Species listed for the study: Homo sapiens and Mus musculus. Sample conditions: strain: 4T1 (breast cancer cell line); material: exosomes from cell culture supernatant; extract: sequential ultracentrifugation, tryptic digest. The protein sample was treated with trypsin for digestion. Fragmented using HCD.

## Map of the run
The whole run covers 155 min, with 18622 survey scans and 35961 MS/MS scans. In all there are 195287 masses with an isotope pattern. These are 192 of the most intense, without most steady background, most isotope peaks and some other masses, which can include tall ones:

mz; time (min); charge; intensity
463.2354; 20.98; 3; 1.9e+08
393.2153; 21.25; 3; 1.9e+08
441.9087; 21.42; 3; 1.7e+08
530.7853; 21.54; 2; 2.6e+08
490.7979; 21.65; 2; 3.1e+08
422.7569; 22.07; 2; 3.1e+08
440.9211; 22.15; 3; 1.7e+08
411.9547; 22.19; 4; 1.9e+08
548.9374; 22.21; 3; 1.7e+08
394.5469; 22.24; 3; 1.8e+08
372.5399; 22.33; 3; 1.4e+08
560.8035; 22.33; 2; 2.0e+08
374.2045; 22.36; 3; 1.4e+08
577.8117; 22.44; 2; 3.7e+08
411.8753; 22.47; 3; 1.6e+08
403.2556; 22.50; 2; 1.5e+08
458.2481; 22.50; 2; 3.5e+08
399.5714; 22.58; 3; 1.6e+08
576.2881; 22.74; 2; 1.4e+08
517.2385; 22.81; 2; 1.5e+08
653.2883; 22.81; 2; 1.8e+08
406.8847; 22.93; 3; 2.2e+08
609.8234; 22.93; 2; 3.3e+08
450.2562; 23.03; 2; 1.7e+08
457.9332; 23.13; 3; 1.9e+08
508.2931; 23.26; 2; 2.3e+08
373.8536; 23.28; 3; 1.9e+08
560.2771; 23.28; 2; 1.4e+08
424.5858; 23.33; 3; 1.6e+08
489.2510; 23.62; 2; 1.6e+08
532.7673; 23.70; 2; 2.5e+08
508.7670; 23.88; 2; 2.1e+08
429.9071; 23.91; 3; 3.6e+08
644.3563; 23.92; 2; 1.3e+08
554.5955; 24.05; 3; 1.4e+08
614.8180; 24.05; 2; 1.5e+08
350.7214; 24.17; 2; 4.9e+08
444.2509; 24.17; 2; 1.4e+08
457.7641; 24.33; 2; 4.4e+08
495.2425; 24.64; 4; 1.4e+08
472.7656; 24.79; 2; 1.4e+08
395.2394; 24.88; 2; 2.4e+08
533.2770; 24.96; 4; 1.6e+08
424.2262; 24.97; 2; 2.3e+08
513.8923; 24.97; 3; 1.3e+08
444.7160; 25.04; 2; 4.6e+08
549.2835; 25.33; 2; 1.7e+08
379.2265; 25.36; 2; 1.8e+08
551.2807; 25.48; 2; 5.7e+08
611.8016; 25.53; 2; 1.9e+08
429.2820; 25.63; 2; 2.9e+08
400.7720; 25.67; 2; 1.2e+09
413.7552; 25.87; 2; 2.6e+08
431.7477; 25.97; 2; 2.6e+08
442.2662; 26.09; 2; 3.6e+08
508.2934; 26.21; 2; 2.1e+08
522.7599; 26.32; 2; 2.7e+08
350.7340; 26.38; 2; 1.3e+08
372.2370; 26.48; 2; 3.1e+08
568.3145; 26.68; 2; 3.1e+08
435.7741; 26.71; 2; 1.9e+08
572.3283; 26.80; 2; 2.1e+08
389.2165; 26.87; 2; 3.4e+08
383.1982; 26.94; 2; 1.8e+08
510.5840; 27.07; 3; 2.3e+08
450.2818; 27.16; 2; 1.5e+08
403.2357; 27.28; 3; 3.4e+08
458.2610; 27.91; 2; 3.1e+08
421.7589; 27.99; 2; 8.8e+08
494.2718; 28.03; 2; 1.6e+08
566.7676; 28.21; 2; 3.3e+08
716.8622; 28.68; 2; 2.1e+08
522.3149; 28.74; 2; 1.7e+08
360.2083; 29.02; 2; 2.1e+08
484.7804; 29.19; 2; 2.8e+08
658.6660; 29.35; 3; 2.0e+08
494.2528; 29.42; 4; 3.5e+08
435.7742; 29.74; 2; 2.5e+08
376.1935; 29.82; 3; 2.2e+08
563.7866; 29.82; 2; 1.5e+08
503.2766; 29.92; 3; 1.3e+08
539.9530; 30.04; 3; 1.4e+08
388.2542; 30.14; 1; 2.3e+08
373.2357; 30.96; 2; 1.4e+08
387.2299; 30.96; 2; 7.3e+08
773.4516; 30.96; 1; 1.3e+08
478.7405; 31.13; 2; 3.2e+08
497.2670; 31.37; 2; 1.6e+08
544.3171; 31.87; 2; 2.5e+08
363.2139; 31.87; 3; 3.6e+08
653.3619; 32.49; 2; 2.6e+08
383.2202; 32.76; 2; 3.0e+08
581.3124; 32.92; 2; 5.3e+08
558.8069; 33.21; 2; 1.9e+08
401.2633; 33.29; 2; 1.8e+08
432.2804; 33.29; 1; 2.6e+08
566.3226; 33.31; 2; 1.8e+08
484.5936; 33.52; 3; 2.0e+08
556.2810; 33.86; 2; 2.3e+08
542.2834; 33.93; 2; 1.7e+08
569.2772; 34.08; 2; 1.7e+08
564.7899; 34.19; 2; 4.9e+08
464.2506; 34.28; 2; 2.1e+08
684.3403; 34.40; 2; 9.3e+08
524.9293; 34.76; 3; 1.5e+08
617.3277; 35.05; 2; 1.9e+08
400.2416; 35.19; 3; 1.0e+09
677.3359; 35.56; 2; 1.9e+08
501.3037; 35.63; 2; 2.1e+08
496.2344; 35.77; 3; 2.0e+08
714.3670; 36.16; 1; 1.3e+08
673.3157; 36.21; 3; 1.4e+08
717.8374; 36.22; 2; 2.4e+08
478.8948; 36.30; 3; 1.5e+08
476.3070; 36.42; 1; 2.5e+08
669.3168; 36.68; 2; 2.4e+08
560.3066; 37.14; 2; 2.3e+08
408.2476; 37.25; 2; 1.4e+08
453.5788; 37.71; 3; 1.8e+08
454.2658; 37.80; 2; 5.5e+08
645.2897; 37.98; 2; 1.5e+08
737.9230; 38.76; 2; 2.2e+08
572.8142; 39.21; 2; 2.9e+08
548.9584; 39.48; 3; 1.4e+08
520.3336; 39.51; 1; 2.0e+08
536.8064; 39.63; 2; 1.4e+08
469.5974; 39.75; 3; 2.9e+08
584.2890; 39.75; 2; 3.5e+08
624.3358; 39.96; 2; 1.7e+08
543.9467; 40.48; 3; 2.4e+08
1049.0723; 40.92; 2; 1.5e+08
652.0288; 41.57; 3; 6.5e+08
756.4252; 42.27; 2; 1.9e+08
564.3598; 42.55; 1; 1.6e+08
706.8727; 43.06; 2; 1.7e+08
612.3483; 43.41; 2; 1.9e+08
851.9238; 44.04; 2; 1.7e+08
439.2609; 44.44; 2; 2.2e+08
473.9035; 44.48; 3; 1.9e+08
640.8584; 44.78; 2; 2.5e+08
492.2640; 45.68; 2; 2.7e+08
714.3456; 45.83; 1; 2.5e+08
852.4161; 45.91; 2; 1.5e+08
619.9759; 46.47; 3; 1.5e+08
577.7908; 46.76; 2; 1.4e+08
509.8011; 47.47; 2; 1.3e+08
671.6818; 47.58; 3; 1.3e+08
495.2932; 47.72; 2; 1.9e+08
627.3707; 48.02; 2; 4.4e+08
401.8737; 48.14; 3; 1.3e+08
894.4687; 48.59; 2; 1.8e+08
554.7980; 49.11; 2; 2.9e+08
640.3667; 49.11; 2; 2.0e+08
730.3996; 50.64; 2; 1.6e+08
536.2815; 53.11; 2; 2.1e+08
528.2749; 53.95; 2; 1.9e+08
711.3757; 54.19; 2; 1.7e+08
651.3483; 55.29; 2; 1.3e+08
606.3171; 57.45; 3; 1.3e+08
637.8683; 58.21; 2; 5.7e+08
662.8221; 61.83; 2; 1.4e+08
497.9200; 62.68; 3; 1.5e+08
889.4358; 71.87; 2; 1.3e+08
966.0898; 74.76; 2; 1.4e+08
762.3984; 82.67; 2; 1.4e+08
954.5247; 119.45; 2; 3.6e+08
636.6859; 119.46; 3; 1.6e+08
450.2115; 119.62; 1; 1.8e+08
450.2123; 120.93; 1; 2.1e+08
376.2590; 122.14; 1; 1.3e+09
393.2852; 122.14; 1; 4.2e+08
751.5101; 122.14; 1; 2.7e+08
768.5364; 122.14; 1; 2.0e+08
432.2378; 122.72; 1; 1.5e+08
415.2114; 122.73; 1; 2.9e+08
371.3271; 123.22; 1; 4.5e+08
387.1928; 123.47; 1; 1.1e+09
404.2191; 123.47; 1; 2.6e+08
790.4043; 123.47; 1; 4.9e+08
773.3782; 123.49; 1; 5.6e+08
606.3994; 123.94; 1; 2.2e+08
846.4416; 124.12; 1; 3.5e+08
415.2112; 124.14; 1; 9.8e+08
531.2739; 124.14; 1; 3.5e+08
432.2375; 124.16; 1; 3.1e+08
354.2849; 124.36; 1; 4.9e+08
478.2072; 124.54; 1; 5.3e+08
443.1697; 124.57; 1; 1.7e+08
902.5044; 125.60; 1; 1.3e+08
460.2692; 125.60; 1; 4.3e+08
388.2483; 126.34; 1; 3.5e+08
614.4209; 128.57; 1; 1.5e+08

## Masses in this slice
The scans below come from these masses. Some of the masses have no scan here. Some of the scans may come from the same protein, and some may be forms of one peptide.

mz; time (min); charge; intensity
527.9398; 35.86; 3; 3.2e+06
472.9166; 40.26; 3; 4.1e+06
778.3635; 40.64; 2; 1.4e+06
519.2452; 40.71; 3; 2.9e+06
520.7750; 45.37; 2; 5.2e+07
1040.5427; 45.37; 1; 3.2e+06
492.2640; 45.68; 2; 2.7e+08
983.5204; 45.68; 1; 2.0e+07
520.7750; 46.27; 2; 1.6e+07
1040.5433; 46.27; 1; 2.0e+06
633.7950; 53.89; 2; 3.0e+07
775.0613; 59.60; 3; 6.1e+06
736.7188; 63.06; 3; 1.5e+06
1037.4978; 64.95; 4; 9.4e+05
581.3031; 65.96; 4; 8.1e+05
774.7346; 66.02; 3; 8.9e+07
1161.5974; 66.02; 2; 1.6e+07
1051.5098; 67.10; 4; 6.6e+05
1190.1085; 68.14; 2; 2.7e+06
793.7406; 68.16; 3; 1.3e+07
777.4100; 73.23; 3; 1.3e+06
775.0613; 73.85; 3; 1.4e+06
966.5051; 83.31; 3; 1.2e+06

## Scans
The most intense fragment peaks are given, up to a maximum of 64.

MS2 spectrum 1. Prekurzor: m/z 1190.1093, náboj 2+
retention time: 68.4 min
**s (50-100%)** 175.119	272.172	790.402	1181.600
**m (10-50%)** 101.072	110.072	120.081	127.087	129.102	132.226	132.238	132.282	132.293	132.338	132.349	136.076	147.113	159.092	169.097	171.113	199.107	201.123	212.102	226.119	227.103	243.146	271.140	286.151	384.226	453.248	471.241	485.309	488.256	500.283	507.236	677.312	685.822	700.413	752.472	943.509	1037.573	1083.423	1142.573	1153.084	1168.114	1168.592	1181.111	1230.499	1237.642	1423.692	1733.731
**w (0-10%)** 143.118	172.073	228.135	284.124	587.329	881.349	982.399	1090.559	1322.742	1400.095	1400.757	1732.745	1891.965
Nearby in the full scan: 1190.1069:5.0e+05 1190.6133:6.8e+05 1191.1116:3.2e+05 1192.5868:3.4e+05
Hits:
  [Carbamidomethyl]-NVLSLTDRGEFFNELVGQQR (confidence 85%)
From: Integrin beta-1 (Itgb1, P09055)
Ion assignments:
101.072: Imm-Q
120.081: Imm-F
172.073: b(1)
175.119: y(1)
201.123: LS internal
243.146: a(2)
271.140: b(2)
286.151: y(2)-NH3
384.226: b(3)
453.248: b(4)-H2O
488.256: y(4)
587.329: y(5)
700.413: y(6)
790.402: y(13)²⁺
943.509: y(8)
1090.559: y(9)
1142.573: b(10)
1181.111: p-H2O²⁺
1181.600: p-NH3²⁺
1237.642: y(10)
1423.692: y(12)
1891.965: b(16)

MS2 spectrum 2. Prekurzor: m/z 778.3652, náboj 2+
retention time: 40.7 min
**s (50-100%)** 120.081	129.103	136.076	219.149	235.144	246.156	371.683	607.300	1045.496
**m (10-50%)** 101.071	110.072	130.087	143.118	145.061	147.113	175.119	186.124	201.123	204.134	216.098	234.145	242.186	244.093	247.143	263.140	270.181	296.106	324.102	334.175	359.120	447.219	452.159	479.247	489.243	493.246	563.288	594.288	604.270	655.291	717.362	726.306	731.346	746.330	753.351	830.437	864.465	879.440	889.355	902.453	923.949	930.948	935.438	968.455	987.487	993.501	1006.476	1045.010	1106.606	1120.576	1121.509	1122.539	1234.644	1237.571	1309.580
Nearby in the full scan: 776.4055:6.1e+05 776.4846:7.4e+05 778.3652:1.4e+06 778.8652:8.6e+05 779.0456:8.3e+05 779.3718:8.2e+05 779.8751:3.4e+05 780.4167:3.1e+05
Hits:
  VFSTDAGFHFAGDGK (confidence 99%)
From: Integrin beta-1 (Itgb1, P09055)
Ion assignments:
110.072: Imm-H
120.081: Imm-F
129.103: y(1)-H2O
130.087: y(1)-NH3
147.113: y(1)
186.124: y(2)-H2O
204.134: y(2)
219.149: a(2)
244.093: DAG internal
247.143: b(2)
334.175: b(3)
447.219: y(5)
594.288: y(6)
655.291: y(13)²⁺
731.346: y(7)
935.438: y(9)
1006.476: y(10)
1121.509: y(11)
1237.571: b(12)
1309.580: y(13)

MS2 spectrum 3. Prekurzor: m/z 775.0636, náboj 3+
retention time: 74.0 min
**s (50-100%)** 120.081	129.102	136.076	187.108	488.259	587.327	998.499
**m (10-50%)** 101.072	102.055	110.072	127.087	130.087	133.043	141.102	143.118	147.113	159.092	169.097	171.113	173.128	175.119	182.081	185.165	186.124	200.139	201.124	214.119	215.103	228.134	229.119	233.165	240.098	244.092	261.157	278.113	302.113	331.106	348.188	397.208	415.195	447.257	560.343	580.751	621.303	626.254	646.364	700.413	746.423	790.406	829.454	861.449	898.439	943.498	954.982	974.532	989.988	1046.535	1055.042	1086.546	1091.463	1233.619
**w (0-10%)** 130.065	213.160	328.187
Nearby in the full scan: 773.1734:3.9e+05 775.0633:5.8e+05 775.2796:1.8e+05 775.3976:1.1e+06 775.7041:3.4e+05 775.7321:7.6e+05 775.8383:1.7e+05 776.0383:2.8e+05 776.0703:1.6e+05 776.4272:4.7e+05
Against scan 1, this peptide measures about 56.04 Da lighter. The peaks in common include that scan's y(1), y(4), y(5), y(6), y(8) and y(13)²⁺. Moved by the same mass: that scan's b(2) to 215.103, b(3) to 328.187, b(10) to 1086.546.
Hits:
  N[Deamidated]VLSLTDRGEFFNELVGQQR (confidence 98%)
From: Integrin beta-1 (Itgb1, P09055)
Ion assignments:
101.072: Imm-Q
102.055: Imm-E
120.081: Imm-F
173.128: LS-CO internal
175.119: y(1)
185.165: VL-CO internal
187.108: a(2)
201.124: LS internal
213.160: VL internal
215.103: b(2)
244.092: NE internal
328.187: b(3)
397.208: b(4)-H2O
488.259: y(4)
587.327: y(5)
700.413: y(6)
790.406: y(13)²⁺
829.454: y(7)
898.439: y(15)²⁺
943.498: y(8)
954.982: y(16)²⁺
989.988: y(17)-NH3²⁺
998.499: y(17)²⁺
1046.535: y(18)-NH3²⁺
1055.042: y(18)²⁺
1086.546: b(10)
1233.619: b(11)

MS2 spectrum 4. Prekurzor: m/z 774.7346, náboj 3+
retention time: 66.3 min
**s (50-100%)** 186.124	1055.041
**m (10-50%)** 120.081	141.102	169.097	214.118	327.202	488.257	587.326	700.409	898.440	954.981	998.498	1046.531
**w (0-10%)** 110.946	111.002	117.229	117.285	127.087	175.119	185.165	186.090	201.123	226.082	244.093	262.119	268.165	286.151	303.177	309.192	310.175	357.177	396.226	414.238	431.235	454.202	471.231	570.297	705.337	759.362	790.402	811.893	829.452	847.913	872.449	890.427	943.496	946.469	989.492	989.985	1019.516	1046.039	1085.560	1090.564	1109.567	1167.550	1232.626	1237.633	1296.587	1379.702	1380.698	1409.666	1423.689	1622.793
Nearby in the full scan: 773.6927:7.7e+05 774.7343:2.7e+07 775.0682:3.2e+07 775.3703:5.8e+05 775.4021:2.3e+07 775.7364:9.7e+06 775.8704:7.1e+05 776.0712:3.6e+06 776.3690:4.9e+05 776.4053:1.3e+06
Relative to scan 1, this peptide measures about 57.02 Da lighter. The peaks in common include scan 1's y(4), y(5), y(6), y(8), y(9), y(10), y(12) and y(13)²⁺. Shifted by that mass: scan 1's b(2) to 214.118, b(3) to 327.202, b(10) to 1085.560.
Hits:
  NVLSLTDRGEFFNELVGQQR (confidence 99%)
From: Integrin beta-1 (Itgb1, P09055)
Ion assignments:
120.081: Imm-F
175.119: y(1)
186.124: a(2)
201.123: LS internal
214.118: b(2)
226.082: NE-H2O internal
244.093: NE internal
262.119: FN internal
286.151: y(2)-NH3
303.177: y(2)
309.192: b(3)-H2O
310.175: b(3)-NH3
327.202: b(3)
357.177: NEL internal
396.226: b(4)-H2O
414.238: b(4)
431.235: y(3)
471.231: y(4)-NH3
488.257: y(4)
570.297: y(5)-NH3
587.326: y(5)
700.409: y(6)
790.402: y(13)²⁺
811.893: b(14)²⁺
829.452: y(7)
847.913: y(14)²⁺
898.440: y(15)²⁺
943.496: y(8)
954.981: y(16)²⁺
989.492: y(17)-H2O²⁺
989.985: y(17)-NH3²⁺
998.498: y(17)²⁺
1046.039: y(18)-H2O²⁺
1046.531: y(18)-NH3²⁺
1055.041: y(18)²⁺
1085.560: b(10)
1090.564: y(9)
1232.626: b(11)
1237.633: y(10)
1379.702: b(12)
1380.698: b(12)+i
1423.689: y(12)
1622.793: b(14)

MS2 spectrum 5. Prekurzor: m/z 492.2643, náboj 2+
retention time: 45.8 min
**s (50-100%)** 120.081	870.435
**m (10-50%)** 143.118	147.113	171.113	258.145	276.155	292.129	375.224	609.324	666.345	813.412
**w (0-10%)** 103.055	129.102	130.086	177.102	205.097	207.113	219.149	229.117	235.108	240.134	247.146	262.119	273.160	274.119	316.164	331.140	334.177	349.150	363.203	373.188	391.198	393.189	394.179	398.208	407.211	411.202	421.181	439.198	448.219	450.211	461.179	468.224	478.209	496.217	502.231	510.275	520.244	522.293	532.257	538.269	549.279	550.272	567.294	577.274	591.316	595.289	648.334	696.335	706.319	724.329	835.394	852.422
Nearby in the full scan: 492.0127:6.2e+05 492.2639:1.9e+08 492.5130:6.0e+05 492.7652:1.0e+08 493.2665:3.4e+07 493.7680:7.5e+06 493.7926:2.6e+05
Hits:
  IGFGSFVEK (confidence 99%)
From: Integrin beta-1 (Itgb1, P09055) (or a close relative)
Ion assignments:
120.081: Imm-F
129.102: y(1)-H2O
130.086: y(1)-NH3
143.118: a(2)
147.113: y(1)
171.113: b(2)
177.102: GF-CO internal
205.097: GF internal
207.113: SF-CO internal
219.149: FV-CO internal
229.117: VE internal
235.108: SF internal
247.146: FV internal
258.145: y(2)-H2O
262.119: GFG internal
274.119: FGS-H2O internal
276.155: y(2)
292.129: FGS internal
316.164: SFV-H2O internal
334.177: SFV internal
349.150: GFGS internal
375.224: y(3)
391.198: GSFV internal
398.208: y(7)-H2O²⁺
407.211: y(7)²⁺
439.198: FGSF internal
522.293: y(4)
591.316: y(5)-H2O
609.324: y(5)
648.334: y(6)-H2O
666.345: y(6)
813.412: y(7)
852.422: y(8)-H2O
870.435: y(8)

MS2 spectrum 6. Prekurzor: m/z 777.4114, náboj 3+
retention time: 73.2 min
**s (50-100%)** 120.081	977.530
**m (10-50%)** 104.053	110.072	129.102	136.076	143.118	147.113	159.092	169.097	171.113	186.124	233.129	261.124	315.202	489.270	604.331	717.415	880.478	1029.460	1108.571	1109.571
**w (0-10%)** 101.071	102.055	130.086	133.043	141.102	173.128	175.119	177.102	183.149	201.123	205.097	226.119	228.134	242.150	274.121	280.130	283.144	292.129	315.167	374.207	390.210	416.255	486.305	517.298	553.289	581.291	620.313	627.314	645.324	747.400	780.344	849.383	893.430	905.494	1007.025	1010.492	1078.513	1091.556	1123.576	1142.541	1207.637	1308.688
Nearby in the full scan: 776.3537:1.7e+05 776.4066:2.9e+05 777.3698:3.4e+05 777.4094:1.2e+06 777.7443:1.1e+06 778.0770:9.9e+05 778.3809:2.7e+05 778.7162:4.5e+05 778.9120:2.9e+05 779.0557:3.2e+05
Hits:
  IGFGSFVEK[Carbamidomethyl]TVMPYISTTPAK (confidence 50%)
  [Carbamidomethyl]-IGFGSFVEKTVMPYISTTPAK (confidence 30%)
  IGFGSFVE[Carbamidomethyl]KTVMPYISTTPAK (confidence 10%)
From: Integrin beta-1 (Itgb1, P09055)
Ion assignments, assuming the first:
102.055: Imm-E
104.053: Imm-M
120.081: Imm-F
129.102: y(1)-H2O
130.086: y(1)-NH3
136.076: Imm-Y
141.102: PA-CO internal
143.118: a(2)
147.113: y(1)
169.097: PA internal
171.113: b(2)
177.102: GF-CO internal
201.123: y(2)-NH3
205.097: GF internal
233.129: PY-CO internal
261.124: PY internal
274.121: FGS-H2O internal
292.129: FGS internal
315.167: EK[Carbamidomethyl] internal
315.202: y(3)
374.207: PYI internal
416.255: y(4)
489.270: y(9)²⁺
517.298: y(5)
553.289: b(10)-H2O²⁺
604.331: y(6)
717.415: y(7)
747.400: y(13)²⁺
880.478: y(8)
977.530: y(9)
1007.025: y(18)²⁺
1108.571: y(10)
1109.571: y(10)+i
1123.576: b(10)
1207.637: y(11)
1308.688: y(12)

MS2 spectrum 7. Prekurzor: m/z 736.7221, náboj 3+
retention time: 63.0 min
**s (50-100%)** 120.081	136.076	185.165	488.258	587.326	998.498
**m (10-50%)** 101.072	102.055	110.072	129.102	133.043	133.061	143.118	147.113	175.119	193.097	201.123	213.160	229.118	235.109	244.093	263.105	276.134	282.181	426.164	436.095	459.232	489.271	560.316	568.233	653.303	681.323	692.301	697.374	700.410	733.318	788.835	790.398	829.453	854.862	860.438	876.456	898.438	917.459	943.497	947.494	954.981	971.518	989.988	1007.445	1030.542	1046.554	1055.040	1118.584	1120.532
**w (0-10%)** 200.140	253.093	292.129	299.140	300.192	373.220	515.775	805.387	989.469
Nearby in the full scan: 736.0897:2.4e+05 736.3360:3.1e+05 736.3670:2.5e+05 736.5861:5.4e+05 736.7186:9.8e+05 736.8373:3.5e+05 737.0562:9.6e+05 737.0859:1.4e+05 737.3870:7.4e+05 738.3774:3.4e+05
Compared with scan 4, the neutral mass is about 114.04 Da lighter. Shared peaks include scan 4's y(6), y(7), y(8), y(13)²⁺, y(15)²⁺, y(16)²⁺, y(17)²⁺ and y(18)²⁺. Shifted by that mass: scan 4's b(3) to 213.160 (b(2) here), b(10) to 971.518 (b(9) here), b(11) to 1118.584 (b(10) here).
Hits:
  VLSLTDRGEFFNELVGQQR (confidence 99%)
From: Integrin beta-1 (Itgb1, P09055)
Ion assignments:
101.072: Imm-Q
102.055: Imm-E
120.081: Imm-F
175.119: y(1)
185.165: a(2)
201.123: LS internal
213.160: b(2)
244.093: NE internal
282.181: b(3)-H2O
300.192: b(3)
488.258: y(4)
587.326: y(5)
700.410: y(6)
790.398: y(13)²⁺
829.453: y(7)
898.438: y(15)²⁺
943.497: y(8)
954.981: y(16)²⁺
971.518: b(9)
989.988: y(17)-NH3²⁺
998.498: y(17)²⁺
1055.040: y(18)²⁺
1118.584: b(10)

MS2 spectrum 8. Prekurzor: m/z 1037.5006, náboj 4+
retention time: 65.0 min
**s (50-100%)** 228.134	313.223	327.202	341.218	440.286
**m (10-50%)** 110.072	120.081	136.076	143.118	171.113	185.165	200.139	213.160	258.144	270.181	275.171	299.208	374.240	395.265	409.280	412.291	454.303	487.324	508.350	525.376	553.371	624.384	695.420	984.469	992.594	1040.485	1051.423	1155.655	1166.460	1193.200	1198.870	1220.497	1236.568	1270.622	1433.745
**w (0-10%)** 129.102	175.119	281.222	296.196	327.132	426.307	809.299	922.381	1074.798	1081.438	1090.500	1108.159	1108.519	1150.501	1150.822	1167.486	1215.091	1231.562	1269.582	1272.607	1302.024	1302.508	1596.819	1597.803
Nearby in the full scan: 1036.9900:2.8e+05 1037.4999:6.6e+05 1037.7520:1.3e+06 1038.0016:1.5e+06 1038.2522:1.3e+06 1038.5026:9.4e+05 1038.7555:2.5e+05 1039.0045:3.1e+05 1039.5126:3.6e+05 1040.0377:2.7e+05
Hits:
  LGGIVLPNDGQC[Carbamidomethyl]HLEN[Deamidated]NVYTMSHYYDYPSIAHLVQK (confidence 45%)
  LGGIVLPNDGQC[Carbamidomethyl]HLENN[Deamidated]VYTMSHYYDYPSIAHLVQK (confidence 20%)
  LGGIVLPN[Deamidated]DGQC[Carbamidomethyl]HLENNVYTMSHYYDYPSIAHLVQK (confidence 10%)
  LGGIVLPNDGQC[Carbamidomethyl]HLENNVYTMSHYYDYPSIAHLVQK picked at isotope +1 (confidence 10%)
From: Integrin beta-1 (Itgb1, P09055)
Ion assignments, assuming the first:
110.072: Imm-H
129.102: y(1)-H2O
136.076: Imm-Y
143.118: a(2)
171.113: b(2)
185.165: IV-CO internal
200.139: a(3)
213.160: IV internal
228.134: b(3)
258.144: y(2)-NH3
270.181: GIV internal
275.171: y(2)
313.223: a(4)
327.132: YY internal
327.202: GGIV internal
341.218: b(4)
374.240: y(3)
412.291: a(5)
440.286: b(5)
487.324: y(4)
525.376: a(6)
553.371: b(6)
624.384: y(5)
695.420: y(6)
992.594: y(9)
1108.519: y(18)²⁺
1155.655: y(10)
1198.870: y(30)³⁺
1215.091: y(20)²⁺
1236.568: y(31)³⁺
1269.582: y(32)³⁺
1272.607: y(21)²⁺
1433.745: y(12)
1596.819: y(13)

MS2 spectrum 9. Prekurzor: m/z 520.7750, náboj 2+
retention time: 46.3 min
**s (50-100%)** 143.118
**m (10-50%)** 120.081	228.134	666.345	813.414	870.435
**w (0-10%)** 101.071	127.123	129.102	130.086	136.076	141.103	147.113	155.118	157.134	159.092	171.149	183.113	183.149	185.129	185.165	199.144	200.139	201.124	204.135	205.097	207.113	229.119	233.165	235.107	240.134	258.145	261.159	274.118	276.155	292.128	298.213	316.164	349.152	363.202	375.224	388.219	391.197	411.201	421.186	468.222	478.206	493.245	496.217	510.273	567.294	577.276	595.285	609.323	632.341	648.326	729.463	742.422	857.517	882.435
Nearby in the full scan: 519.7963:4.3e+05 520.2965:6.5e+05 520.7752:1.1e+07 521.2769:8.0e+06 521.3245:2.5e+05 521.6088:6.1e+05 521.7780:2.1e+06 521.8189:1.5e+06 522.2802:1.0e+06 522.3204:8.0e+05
Against scan 5, the neutral mass is about 57.02 Da heavier. Recurring here: scan 5's y(1), y(2), y(3), y(5), y(6), y(7) and y(8). Moved by the same mass: scan 5's b(2) to 228.134.
Hits:
  [Carbamidomethyl]-IGFGSFVEK (confidence 85%)
From: Integrin beta-1 (Itgb1, P09055) (or a close relative)
Ion assignments:
120.081: Imm-F
129.102: y(1)-H2O
130.086: y(1)-NH3
143.118: a(1)
147.113: y(1)
200.139: a(2)
201.124: VE-CO internal
205.097: GF internal
207.113: SF-CO internal
228.134: b(2)
229.119: VE internal
235.107: SF internal
258.145: y(2)-H2O
274.118: FGS-H2O internal
276.155: y(2)
292.128: FGS internal
349.152: GFGS internal
375.224: y(3)
391.197: GSFV internal
609.323: y(5)
666.345: y(6)
813.414: y(7)
870.435: y(8)

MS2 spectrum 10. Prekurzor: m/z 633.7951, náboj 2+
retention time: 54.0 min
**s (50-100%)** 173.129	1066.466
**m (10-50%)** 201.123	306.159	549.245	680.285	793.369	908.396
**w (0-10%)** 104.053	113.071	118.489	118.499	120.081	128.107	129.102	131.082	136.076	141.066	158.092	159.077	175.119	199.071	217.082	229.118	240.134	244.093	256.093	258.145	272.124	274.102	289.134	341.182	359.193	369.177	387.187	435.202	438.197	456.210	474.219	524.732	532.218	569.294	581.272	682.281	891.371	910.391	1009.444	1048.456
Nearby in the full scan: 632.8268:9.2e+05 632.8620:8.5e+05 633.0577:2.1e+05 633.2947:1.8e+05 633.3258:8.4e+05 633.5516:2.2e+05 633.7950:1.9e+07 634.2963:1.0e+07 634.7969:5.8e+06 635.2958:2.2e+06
Hits:
  SLGTDLMNEMR (confidence 99%)
From: Integrin beta-1 (Itgb1, P09055)
Ion assignments:
104.053: Imm-M
131.082: GT-CO internal
141.066: GT-H2O internal
158.092: y(1)-NH3
159.077: GT internal
173.129: a(2)
175.119: y(1)
199.071: TD-H2O internal
201.123: b(2)
217.082: TD internal
229.118: DL internal
240.134: b(3)-H2O
244.093: NE internal
256.093: GTD-H2O internal
258.145: b(3)
274.102: GTD internal
289.134: y(2)-NH3
306.159: y(2)
341.182: b(4)-H2O
359.193: b(4)
387.187: LGTD internal
435.202: y(3)
456.210: b(5)-H2O
474.219: b(5)
524.732: y(9)-H2O²⁺
532.218: y(4)-NH3
549.245: y(4)
569.294: b(6)-H2O
581.272: y(10)-H2O²⁺
680.285: y(5)
793.369: y(6)
891.371: y(7)-NH3
908.396: y(7)
1009.444: y(8)
1048.456: y(9)-H2O
1066.466: y(9)

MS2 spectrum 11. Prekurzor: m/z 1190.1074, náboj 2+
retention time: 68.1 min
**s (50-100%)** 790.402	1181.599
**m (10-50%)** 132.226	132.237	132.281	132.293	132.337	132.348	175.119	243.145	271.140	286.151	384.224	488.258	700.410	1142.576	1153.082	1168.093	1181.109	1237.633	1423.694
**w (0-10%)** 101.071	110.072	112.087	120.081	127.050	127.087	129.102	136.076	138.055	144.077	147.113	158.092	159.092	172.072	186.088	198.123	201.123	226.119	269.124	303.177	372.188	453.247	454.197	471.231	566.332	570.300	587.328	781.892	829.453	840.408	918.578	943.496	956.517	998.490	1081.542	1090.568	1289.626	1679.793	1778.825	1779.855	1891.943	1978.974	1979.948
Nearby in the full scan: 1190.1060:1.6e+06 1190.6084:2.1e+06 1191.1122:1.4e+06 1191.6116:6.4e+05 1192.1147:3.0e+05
Same precursor as scan 1 and at about the same time. Recurring here: scan 1's y(4), y(5), y(6), y(8), y(9), y(10), y(12) and y(13)²⁺.
Hits:
  [Carbamidomethyl]-NVLSLTDRGEFFNELVGQQR (confidence 90%)
From: Integrin beta-1 (Itgb1, P09055)
Ion assignments:
101.071: Imm-Q
112.087: Imm-R-NH3
120.081: Imm-F
144.077: a(1)
158.092: y(1)-NH3
172.072: b(1)
175.119: y(1)
186.088: GQ internal
201.123: LS internal
243.145: a(2)
271.140: b(2)
286.151: y(2)-NH3
303.177: y(2)
384.224: b(3)
453.247: b(4)-H2O
471.231: y(4)-NH3
488.258: y(4)
566.332: b(5)-H2O
570.300: y(5)-NH3
587.328: y(5)
700.410: y(6)
781.892: y(13)-NH3²⁺
790.402: y(13)²⁺
829.453: y(7)
840.408: b(14)²⁺
943.496: y(8)
956.517: b(8)
998.490: y(17)²⁺
1090.568: y(9)
1142.576: b(10)
1181.109: p-H2O²⁺
1181.599: p-NH3²⁺
1237.633: y(10)
1423.694: y(12)
1679.793: b(14)
1891.943: b(16)
1978.974: y(17)-NH3

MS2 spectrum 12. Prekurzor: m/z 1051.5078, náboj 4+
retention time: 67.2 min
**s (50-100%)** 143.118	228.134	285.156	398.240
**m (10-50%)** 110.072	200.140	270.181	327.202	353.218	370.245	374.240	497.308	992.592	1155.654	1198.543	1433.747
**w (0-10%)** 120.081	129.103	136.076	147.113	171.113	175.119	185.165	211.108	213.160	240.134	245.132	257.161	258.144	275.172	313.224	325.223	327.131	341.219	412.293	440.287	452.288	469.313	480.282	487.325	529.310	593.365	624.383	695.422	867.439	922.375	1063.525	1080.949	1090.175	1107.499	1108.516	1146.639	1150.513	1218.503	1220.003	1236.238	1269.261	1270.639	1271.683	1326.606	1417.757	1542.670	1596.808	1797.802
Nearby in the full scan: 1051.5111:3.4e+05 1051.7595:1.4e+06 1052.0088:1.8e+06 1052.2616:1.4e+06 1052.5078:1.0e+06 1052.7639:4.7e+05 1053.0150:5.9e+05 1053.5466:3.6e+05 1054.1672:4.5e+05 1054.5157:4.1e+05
Hits:
  [Carbamidomethyl]-LGGIVLPNDGQC[Carbamidomethyl]HLENNVYTMSHYYDYPSIAHLVQK (confidence 85%)
From: Integrin beta-1 (Itgb1, P09055)
Ion assignments:
110.072: Imm-H
129.103: y(1)-H2O
136.076: Imm-Y
143.118: a(1)
147.113: y(1)
171.113: b(1)
185.165: IV-CO internal
200.140: a(2)
213.160: IV internal
228.134: b(2)
257.161: a(3)
258.144: y(2)-NH3
270.181: GIV internal
275.172: y(2)
285.156: b(3)
327.131: PND internal
327.202: GGIV internal
341.219: LVQ internal
370.245: a(4)
374.240: y(3)
398.240: b(4)
469.313: y(4)-H2O
487.325: y(4)
497.308: b(5)
624.383: y(5)
695.422: y(6)
867.439: y(14)²⁺
992.592: y(9)
1155.654: y(10)
1198.543: y(30)³⁺
1236.238: y(31)³⁺
1269.261: y(32)³⁺
1433.747: y(12)
1596.808: y(13)

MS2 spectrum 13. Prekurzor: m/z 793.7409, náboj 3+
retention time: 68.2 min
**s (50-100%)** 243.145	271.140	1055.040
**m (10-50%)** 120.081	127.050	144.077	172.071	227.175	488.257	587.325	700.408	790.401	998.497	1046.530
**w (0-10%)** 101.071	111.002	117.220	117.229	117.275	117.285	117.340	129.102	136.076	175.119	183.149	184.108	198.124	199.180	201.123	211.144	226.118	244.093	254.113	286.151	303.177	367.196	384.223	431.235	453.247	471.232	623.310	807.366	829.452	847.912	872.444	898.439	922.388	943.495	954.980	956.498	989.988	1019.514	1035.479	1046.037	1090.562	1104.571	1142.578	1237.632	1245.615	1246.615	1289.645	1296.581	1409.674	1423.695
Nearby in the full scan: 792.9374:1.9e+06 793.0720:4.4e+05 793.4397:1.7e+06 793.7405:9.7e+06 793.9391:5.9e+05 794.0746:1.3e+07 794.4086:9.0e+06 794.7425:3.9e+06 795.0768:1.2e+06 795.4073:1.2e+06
Same neutral mass as scan 11, in a different charge state and at about the same time. The peaks in common include scan 11's y(6), y(7), y(8), y(9), y(10), y(12), y(13)²⁺ and y(17)²⁺.
Hits:
  [Carbamidomethyl]-NVLSLTDRGEFFNELVGQQR (confidence 85%)
From: Integrin beta-1 (Itgb1, P09055)
Ion assignments:
101.071: Imm-Q
120.081: Imm-F
144.077: a(1)
172.071: b(1)
175.119: y(1)
201.123: LS internal
243.145: a(2)
244.093: NE internal
254.113: b(2)-NH3
271.140: b(2)
286.151: y(2)-NH3
303.177: y(2)
367.196: b(3)-NH3
384.223: b(3)
431.235: y(3)
453.247: b(4)-H2O
471.232: y(4)-NH3
488.257: y(4)
587.325: y(5)
700.408: y(6)
790.401: y(13)²⁺
829.452: y(7)
847.912: y(14)²⁺
898.439: y(15)²⁺
943.495: y(8)
954.980: y(16)²⁺
989.988: y(17)-NH3²⁺
998.497: y(17)²⁺
1046.037: y(18)-H2O²⁺
1046.530: y(18)-NH3²⁺
1055.040: y(18)²⁺
1090.562: y(9)
1104.571: y(19)²⁺
1142.578: b(10)
1237.632: y(10)
1289.645: b(11)
1423.695: y(12)

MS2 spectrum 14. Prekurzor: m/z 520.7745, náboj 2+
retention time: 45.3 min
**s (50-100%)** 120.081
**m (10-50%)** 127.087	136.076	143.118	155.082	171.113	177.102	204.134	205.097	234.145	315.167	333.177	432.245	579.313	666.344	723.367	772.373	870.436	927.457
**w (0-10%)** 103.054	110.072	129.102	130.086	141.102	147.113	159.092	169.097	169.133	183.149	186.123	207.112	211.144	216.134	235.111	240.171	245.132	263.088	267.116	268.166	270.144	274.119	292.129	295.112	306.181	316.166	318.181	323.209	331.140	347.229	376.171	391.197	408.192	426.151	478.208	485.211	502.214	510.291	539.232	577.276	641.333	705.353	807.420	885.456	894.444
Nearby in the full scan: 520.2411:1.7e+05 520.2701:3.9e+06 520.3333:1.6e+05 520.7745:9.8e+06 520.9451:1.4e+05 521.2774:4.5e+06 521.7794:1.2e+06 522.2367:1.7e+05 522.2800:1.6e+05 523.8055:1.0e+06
Against scan 5, the neutral mass is about 57.02 Da heavier. Recurring here: that scan's b(2) and y(1). Shifted by that mass: scan 5's y(2) to 333.177, y(3) to 432.245, y(4) to 579.313, y(5) to 666.344, y(6) to 723.367.
Hits:
  IGFGSFVE[Carbamidomethyl]K (confidence 90%)
From: Integrin beta-1 (Itgb1, P09055) (or a close relative)
Ion assignments:
120.081: Imm-F
129.102: y(1)-H2O
130.086: y(1)-NH3
143.118: a(2)
147.113: y(1)
171.113: b(2)
177.102: GF-CO internal
205.097: GF internal
274.119: FGS-H2O internal
292.129: FGS internal
315.167: y(2)-H2O
318.181: b(3)
333.177: y(2)
391.197: GSFV internal
432.245: y(3)
579.313: y(4)
666.344: y(5)
705.353: y(6)-H2O
723.367: y(6)
870.436: y(7)
894.444: b(8)
927.457: y(8)

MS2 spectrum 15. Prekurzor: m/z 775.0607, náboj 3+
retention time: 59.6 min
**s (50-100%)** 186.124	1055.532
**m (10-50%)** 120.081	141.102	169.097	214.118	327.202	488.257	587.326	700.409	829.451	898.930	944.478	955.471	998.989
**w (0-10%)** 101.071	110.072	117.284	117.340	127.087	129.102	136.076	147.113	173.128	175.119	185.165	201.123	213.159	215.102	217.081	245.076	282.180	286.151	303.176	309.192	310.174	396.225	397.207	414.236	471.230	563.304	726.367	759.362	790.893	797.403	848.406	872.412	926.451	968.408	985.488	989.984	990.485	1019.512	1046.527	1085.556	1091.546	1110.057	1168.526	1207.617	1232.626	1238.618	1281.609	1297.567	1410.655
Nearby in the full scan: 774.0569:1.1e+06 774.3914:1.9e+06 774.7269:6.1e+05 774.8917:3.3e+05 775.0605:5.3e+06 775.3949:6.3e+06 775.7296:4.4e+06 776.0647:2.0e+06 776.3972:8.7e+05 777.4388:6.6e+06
Same precursor as scan 3, but 14 min earlier. A modification may sit on another residue here, which would move the fragments between the two sites. Recurring here: scan 3's y(1), y(4), y(5), y(6) and y(7).
Hits:
  NVLSLTDRGEFFN[Deamidated]ELVGQQR (confidence 99%)
From: Integrin beta-1 (Itgb1, P09055)
Ion assignments:
101.071: Imm-Q
120.081: Imm-F
173.128: LS-CO internal
175.119: y(1)
185.165: VL-CO internal
186.124: a(2)
201.123: LS internal
213.159: VL internal
214.118: b(2)
217.081: TD internal
245.076: N[Deamidated]E internal
286.151: y(2)-NH3
303.176: y(2)
309.192: b(3)-H2O
310.174: b(3)-NH3
327.202: b(3)
396.225: b(4)-H2O
397.207: b(4)-NH3
414.236: b(4)
471.230: y(4)-NH3
488.257: y(4)
587.326: y(5)
700.409: y(6)
726.367: b(7)-NH3
790.893: y(13)²⁺
829.451: y(7)
848.406: y(14)²⁺
898.930: y(15)²⁺
944.478: y(8)
955.471: y(16)²⁺
989.984: y(17)-H2O²⁺
990.485: y(17)-H2O²⁺+i
998.989: y(17)²⁺
1046.527: y(18)-H2O²⁺
1055.532: y(18)²⁺
1085.556: b(10)
1091.546: y(9)
1232.626: b(11)
1238.618: y(10)

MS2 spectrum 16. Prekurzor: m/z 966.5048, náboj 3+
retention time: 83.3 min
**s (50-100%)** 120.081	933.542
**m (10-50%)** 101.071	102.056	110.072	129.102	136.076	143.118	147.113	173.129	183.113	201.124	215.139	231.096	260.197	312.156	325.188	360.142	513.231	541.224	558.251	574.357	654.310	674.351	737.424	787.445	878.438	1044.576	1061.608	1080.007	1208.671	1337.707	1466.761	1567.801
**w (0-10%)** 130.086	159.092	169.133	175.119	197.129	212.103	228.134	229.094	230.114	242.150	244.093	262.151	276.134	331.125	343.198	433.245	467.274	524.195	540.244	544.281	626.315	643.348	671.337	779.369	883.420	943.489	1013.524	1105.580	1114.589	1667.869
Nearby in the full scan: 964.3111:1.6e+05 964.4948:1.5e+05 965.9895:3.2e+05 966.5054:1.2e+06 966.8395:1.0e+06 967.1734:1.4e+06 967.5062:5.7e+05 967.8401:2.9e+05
Hits:
  LSENNIQTIFAVTEEFQPVYK[Carbamidomethyl]ELK (confidence 45%)
  LSENNIQTIFAVTEEFQPVYKE[Carbamidomethyl]LK (confidence 30%)
From: Integrin beta-1 (Itgb1, P09055), if the peptide is right
Ion assignments, assuming the first:
101.071: Imm-Q
102.056: Imm-E
120.081: Imm-F
129.102: y(1)-H2O
130.086: y(1)-NH3
136.076: Imm-Y
147.113: y(1)
169.133: PV-CO internal
173.129: a(2)
183.113: b(2)-H2O
197.129: PV internal
201.124: b(2)
212.103: QT-H2O internal
215.139: TI internal
228.134: NI internal
229.094: NN internal
230.114: QT internal
231.096: TE internal
242.150: IQ internal
244.093: EN internal
260.197: y(2)
276.134: FQ internal
312.156: b(3)-H2O
325.188: QPV internal
331.125: SEN internal
343.198: IQT internal
360.142: TEE internal
433.245: TIFA internal
467.274: y(7)²⁺
540.244: b(5)-H2O
541.224: b(5)-NH3
558.251: b(5)
574.357: y(4)
654.310: b(6)-NH3
671.337: b(6)
674.351: PVYK[Carbamidomethyl]E internal
737.424: y(5)
883.420: b(8)-NH3
933.542: y(7)
1013.524: b(9)
1044.576: y(8)-NH3
1061.608: y(8)
1105.580: y(18)-NH3²⁺
1208.671: y(9)
1337.707: y(10)
1466.761: y(11)
1567.801: y(12)

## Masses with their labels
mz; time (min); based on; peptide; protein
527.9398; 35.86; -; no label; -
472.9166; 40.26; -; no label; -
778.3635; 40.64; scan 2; VFSTDAGFHFAGDGK; Itgb1
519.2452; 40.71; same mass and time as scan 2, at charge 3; VFSTDAGFHFAGDGK; Itgb1
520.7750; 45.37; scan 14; IGFGSFVE[Carbamidomethyl]K; Itgb1 (or a close relative)
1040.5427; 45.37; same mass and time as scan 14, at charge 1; IGFGSFVE[Carbamidomethyl]K; Itgb1 (or a close relative)
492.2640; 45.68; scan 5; IGFGSFVEK; Itgb1 (or a close relative)
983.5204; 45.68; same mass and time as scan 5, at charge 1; IGFGSFVEK; Itgb1 (or a close relative)
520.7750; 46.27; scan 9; [Carbamidomethyl]-IGFGSFVEK; Itgb1 (or a close relative)
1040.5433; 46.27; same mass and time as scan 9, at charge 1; [Carbamidomethyl]-IGFGSFVEK; Itgb1 (or a close relative)
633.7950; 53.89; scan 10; SLGTDLMNEMR; Itgb1
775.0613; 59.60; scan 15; NVLSLTDRGEFFN[Deamidated]ELVGQQR; Itgb1
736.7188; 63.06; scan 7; VLSLTDRGEFFNELVGQQR; Itgb1
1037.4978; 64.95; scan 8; LGGIVLPNDGQC[Carbamidomethyl]HLEN[Deamidated]NVYTMSHYYDYPSIAHLVQK (modification uncertain); Itgb1
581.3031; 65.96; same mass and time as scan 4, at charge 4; NVLSLTDRGEFFNELVGQQR; Itgb1
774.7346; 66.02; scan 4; NVLSLTDRGEFFNELVGQQR; Itgb1
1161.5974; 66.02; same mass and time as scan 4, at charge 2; NVLSLTDRGEFFNELVGQQR; Itgb1
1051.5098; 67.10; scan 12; [Carbamidomethyl]-LGGIVLPNDGQC[Carbamidomethyl]HLENNVYTMSHYYDYPSIAHLVQK; Itgb1
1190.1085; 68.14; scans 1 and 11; [Carbamidomethyl]-NVLSLTDRGEFFNELVGQQR; Itgb1
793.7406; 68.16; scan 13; [Carbamidomethyl]-NVLSLTDRGEFFNELVGQQR; Itgb1
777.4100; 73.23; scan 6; IGFGSFVEK[Carbamidomethyl]TVMPYISTTPAK (site uncertain); Itgb1
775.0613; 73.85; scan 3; N[Deamidated]VLSLTDRGEFFNELVGQQR; Itgb1
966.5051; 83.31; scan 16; LSENNIQTIFAVTEEFQPVYK[Carbamidomethyl]ELK (only a guess); Itgb1, if the peptide is right

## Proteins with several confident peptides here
- Scans 1, 2, 3, 4, 5, 6, 7, 8, 9, 10, 11, 12, 13, 14 and 15: 7 peptides of Integrin beta-1 (Itgb1, P09055). These scans cover residues 164-174, 182-202, 221-240 and 275-325 of its 798 residues. 1 of the peptides could also come from a close relative. Scan 16 may belong here too.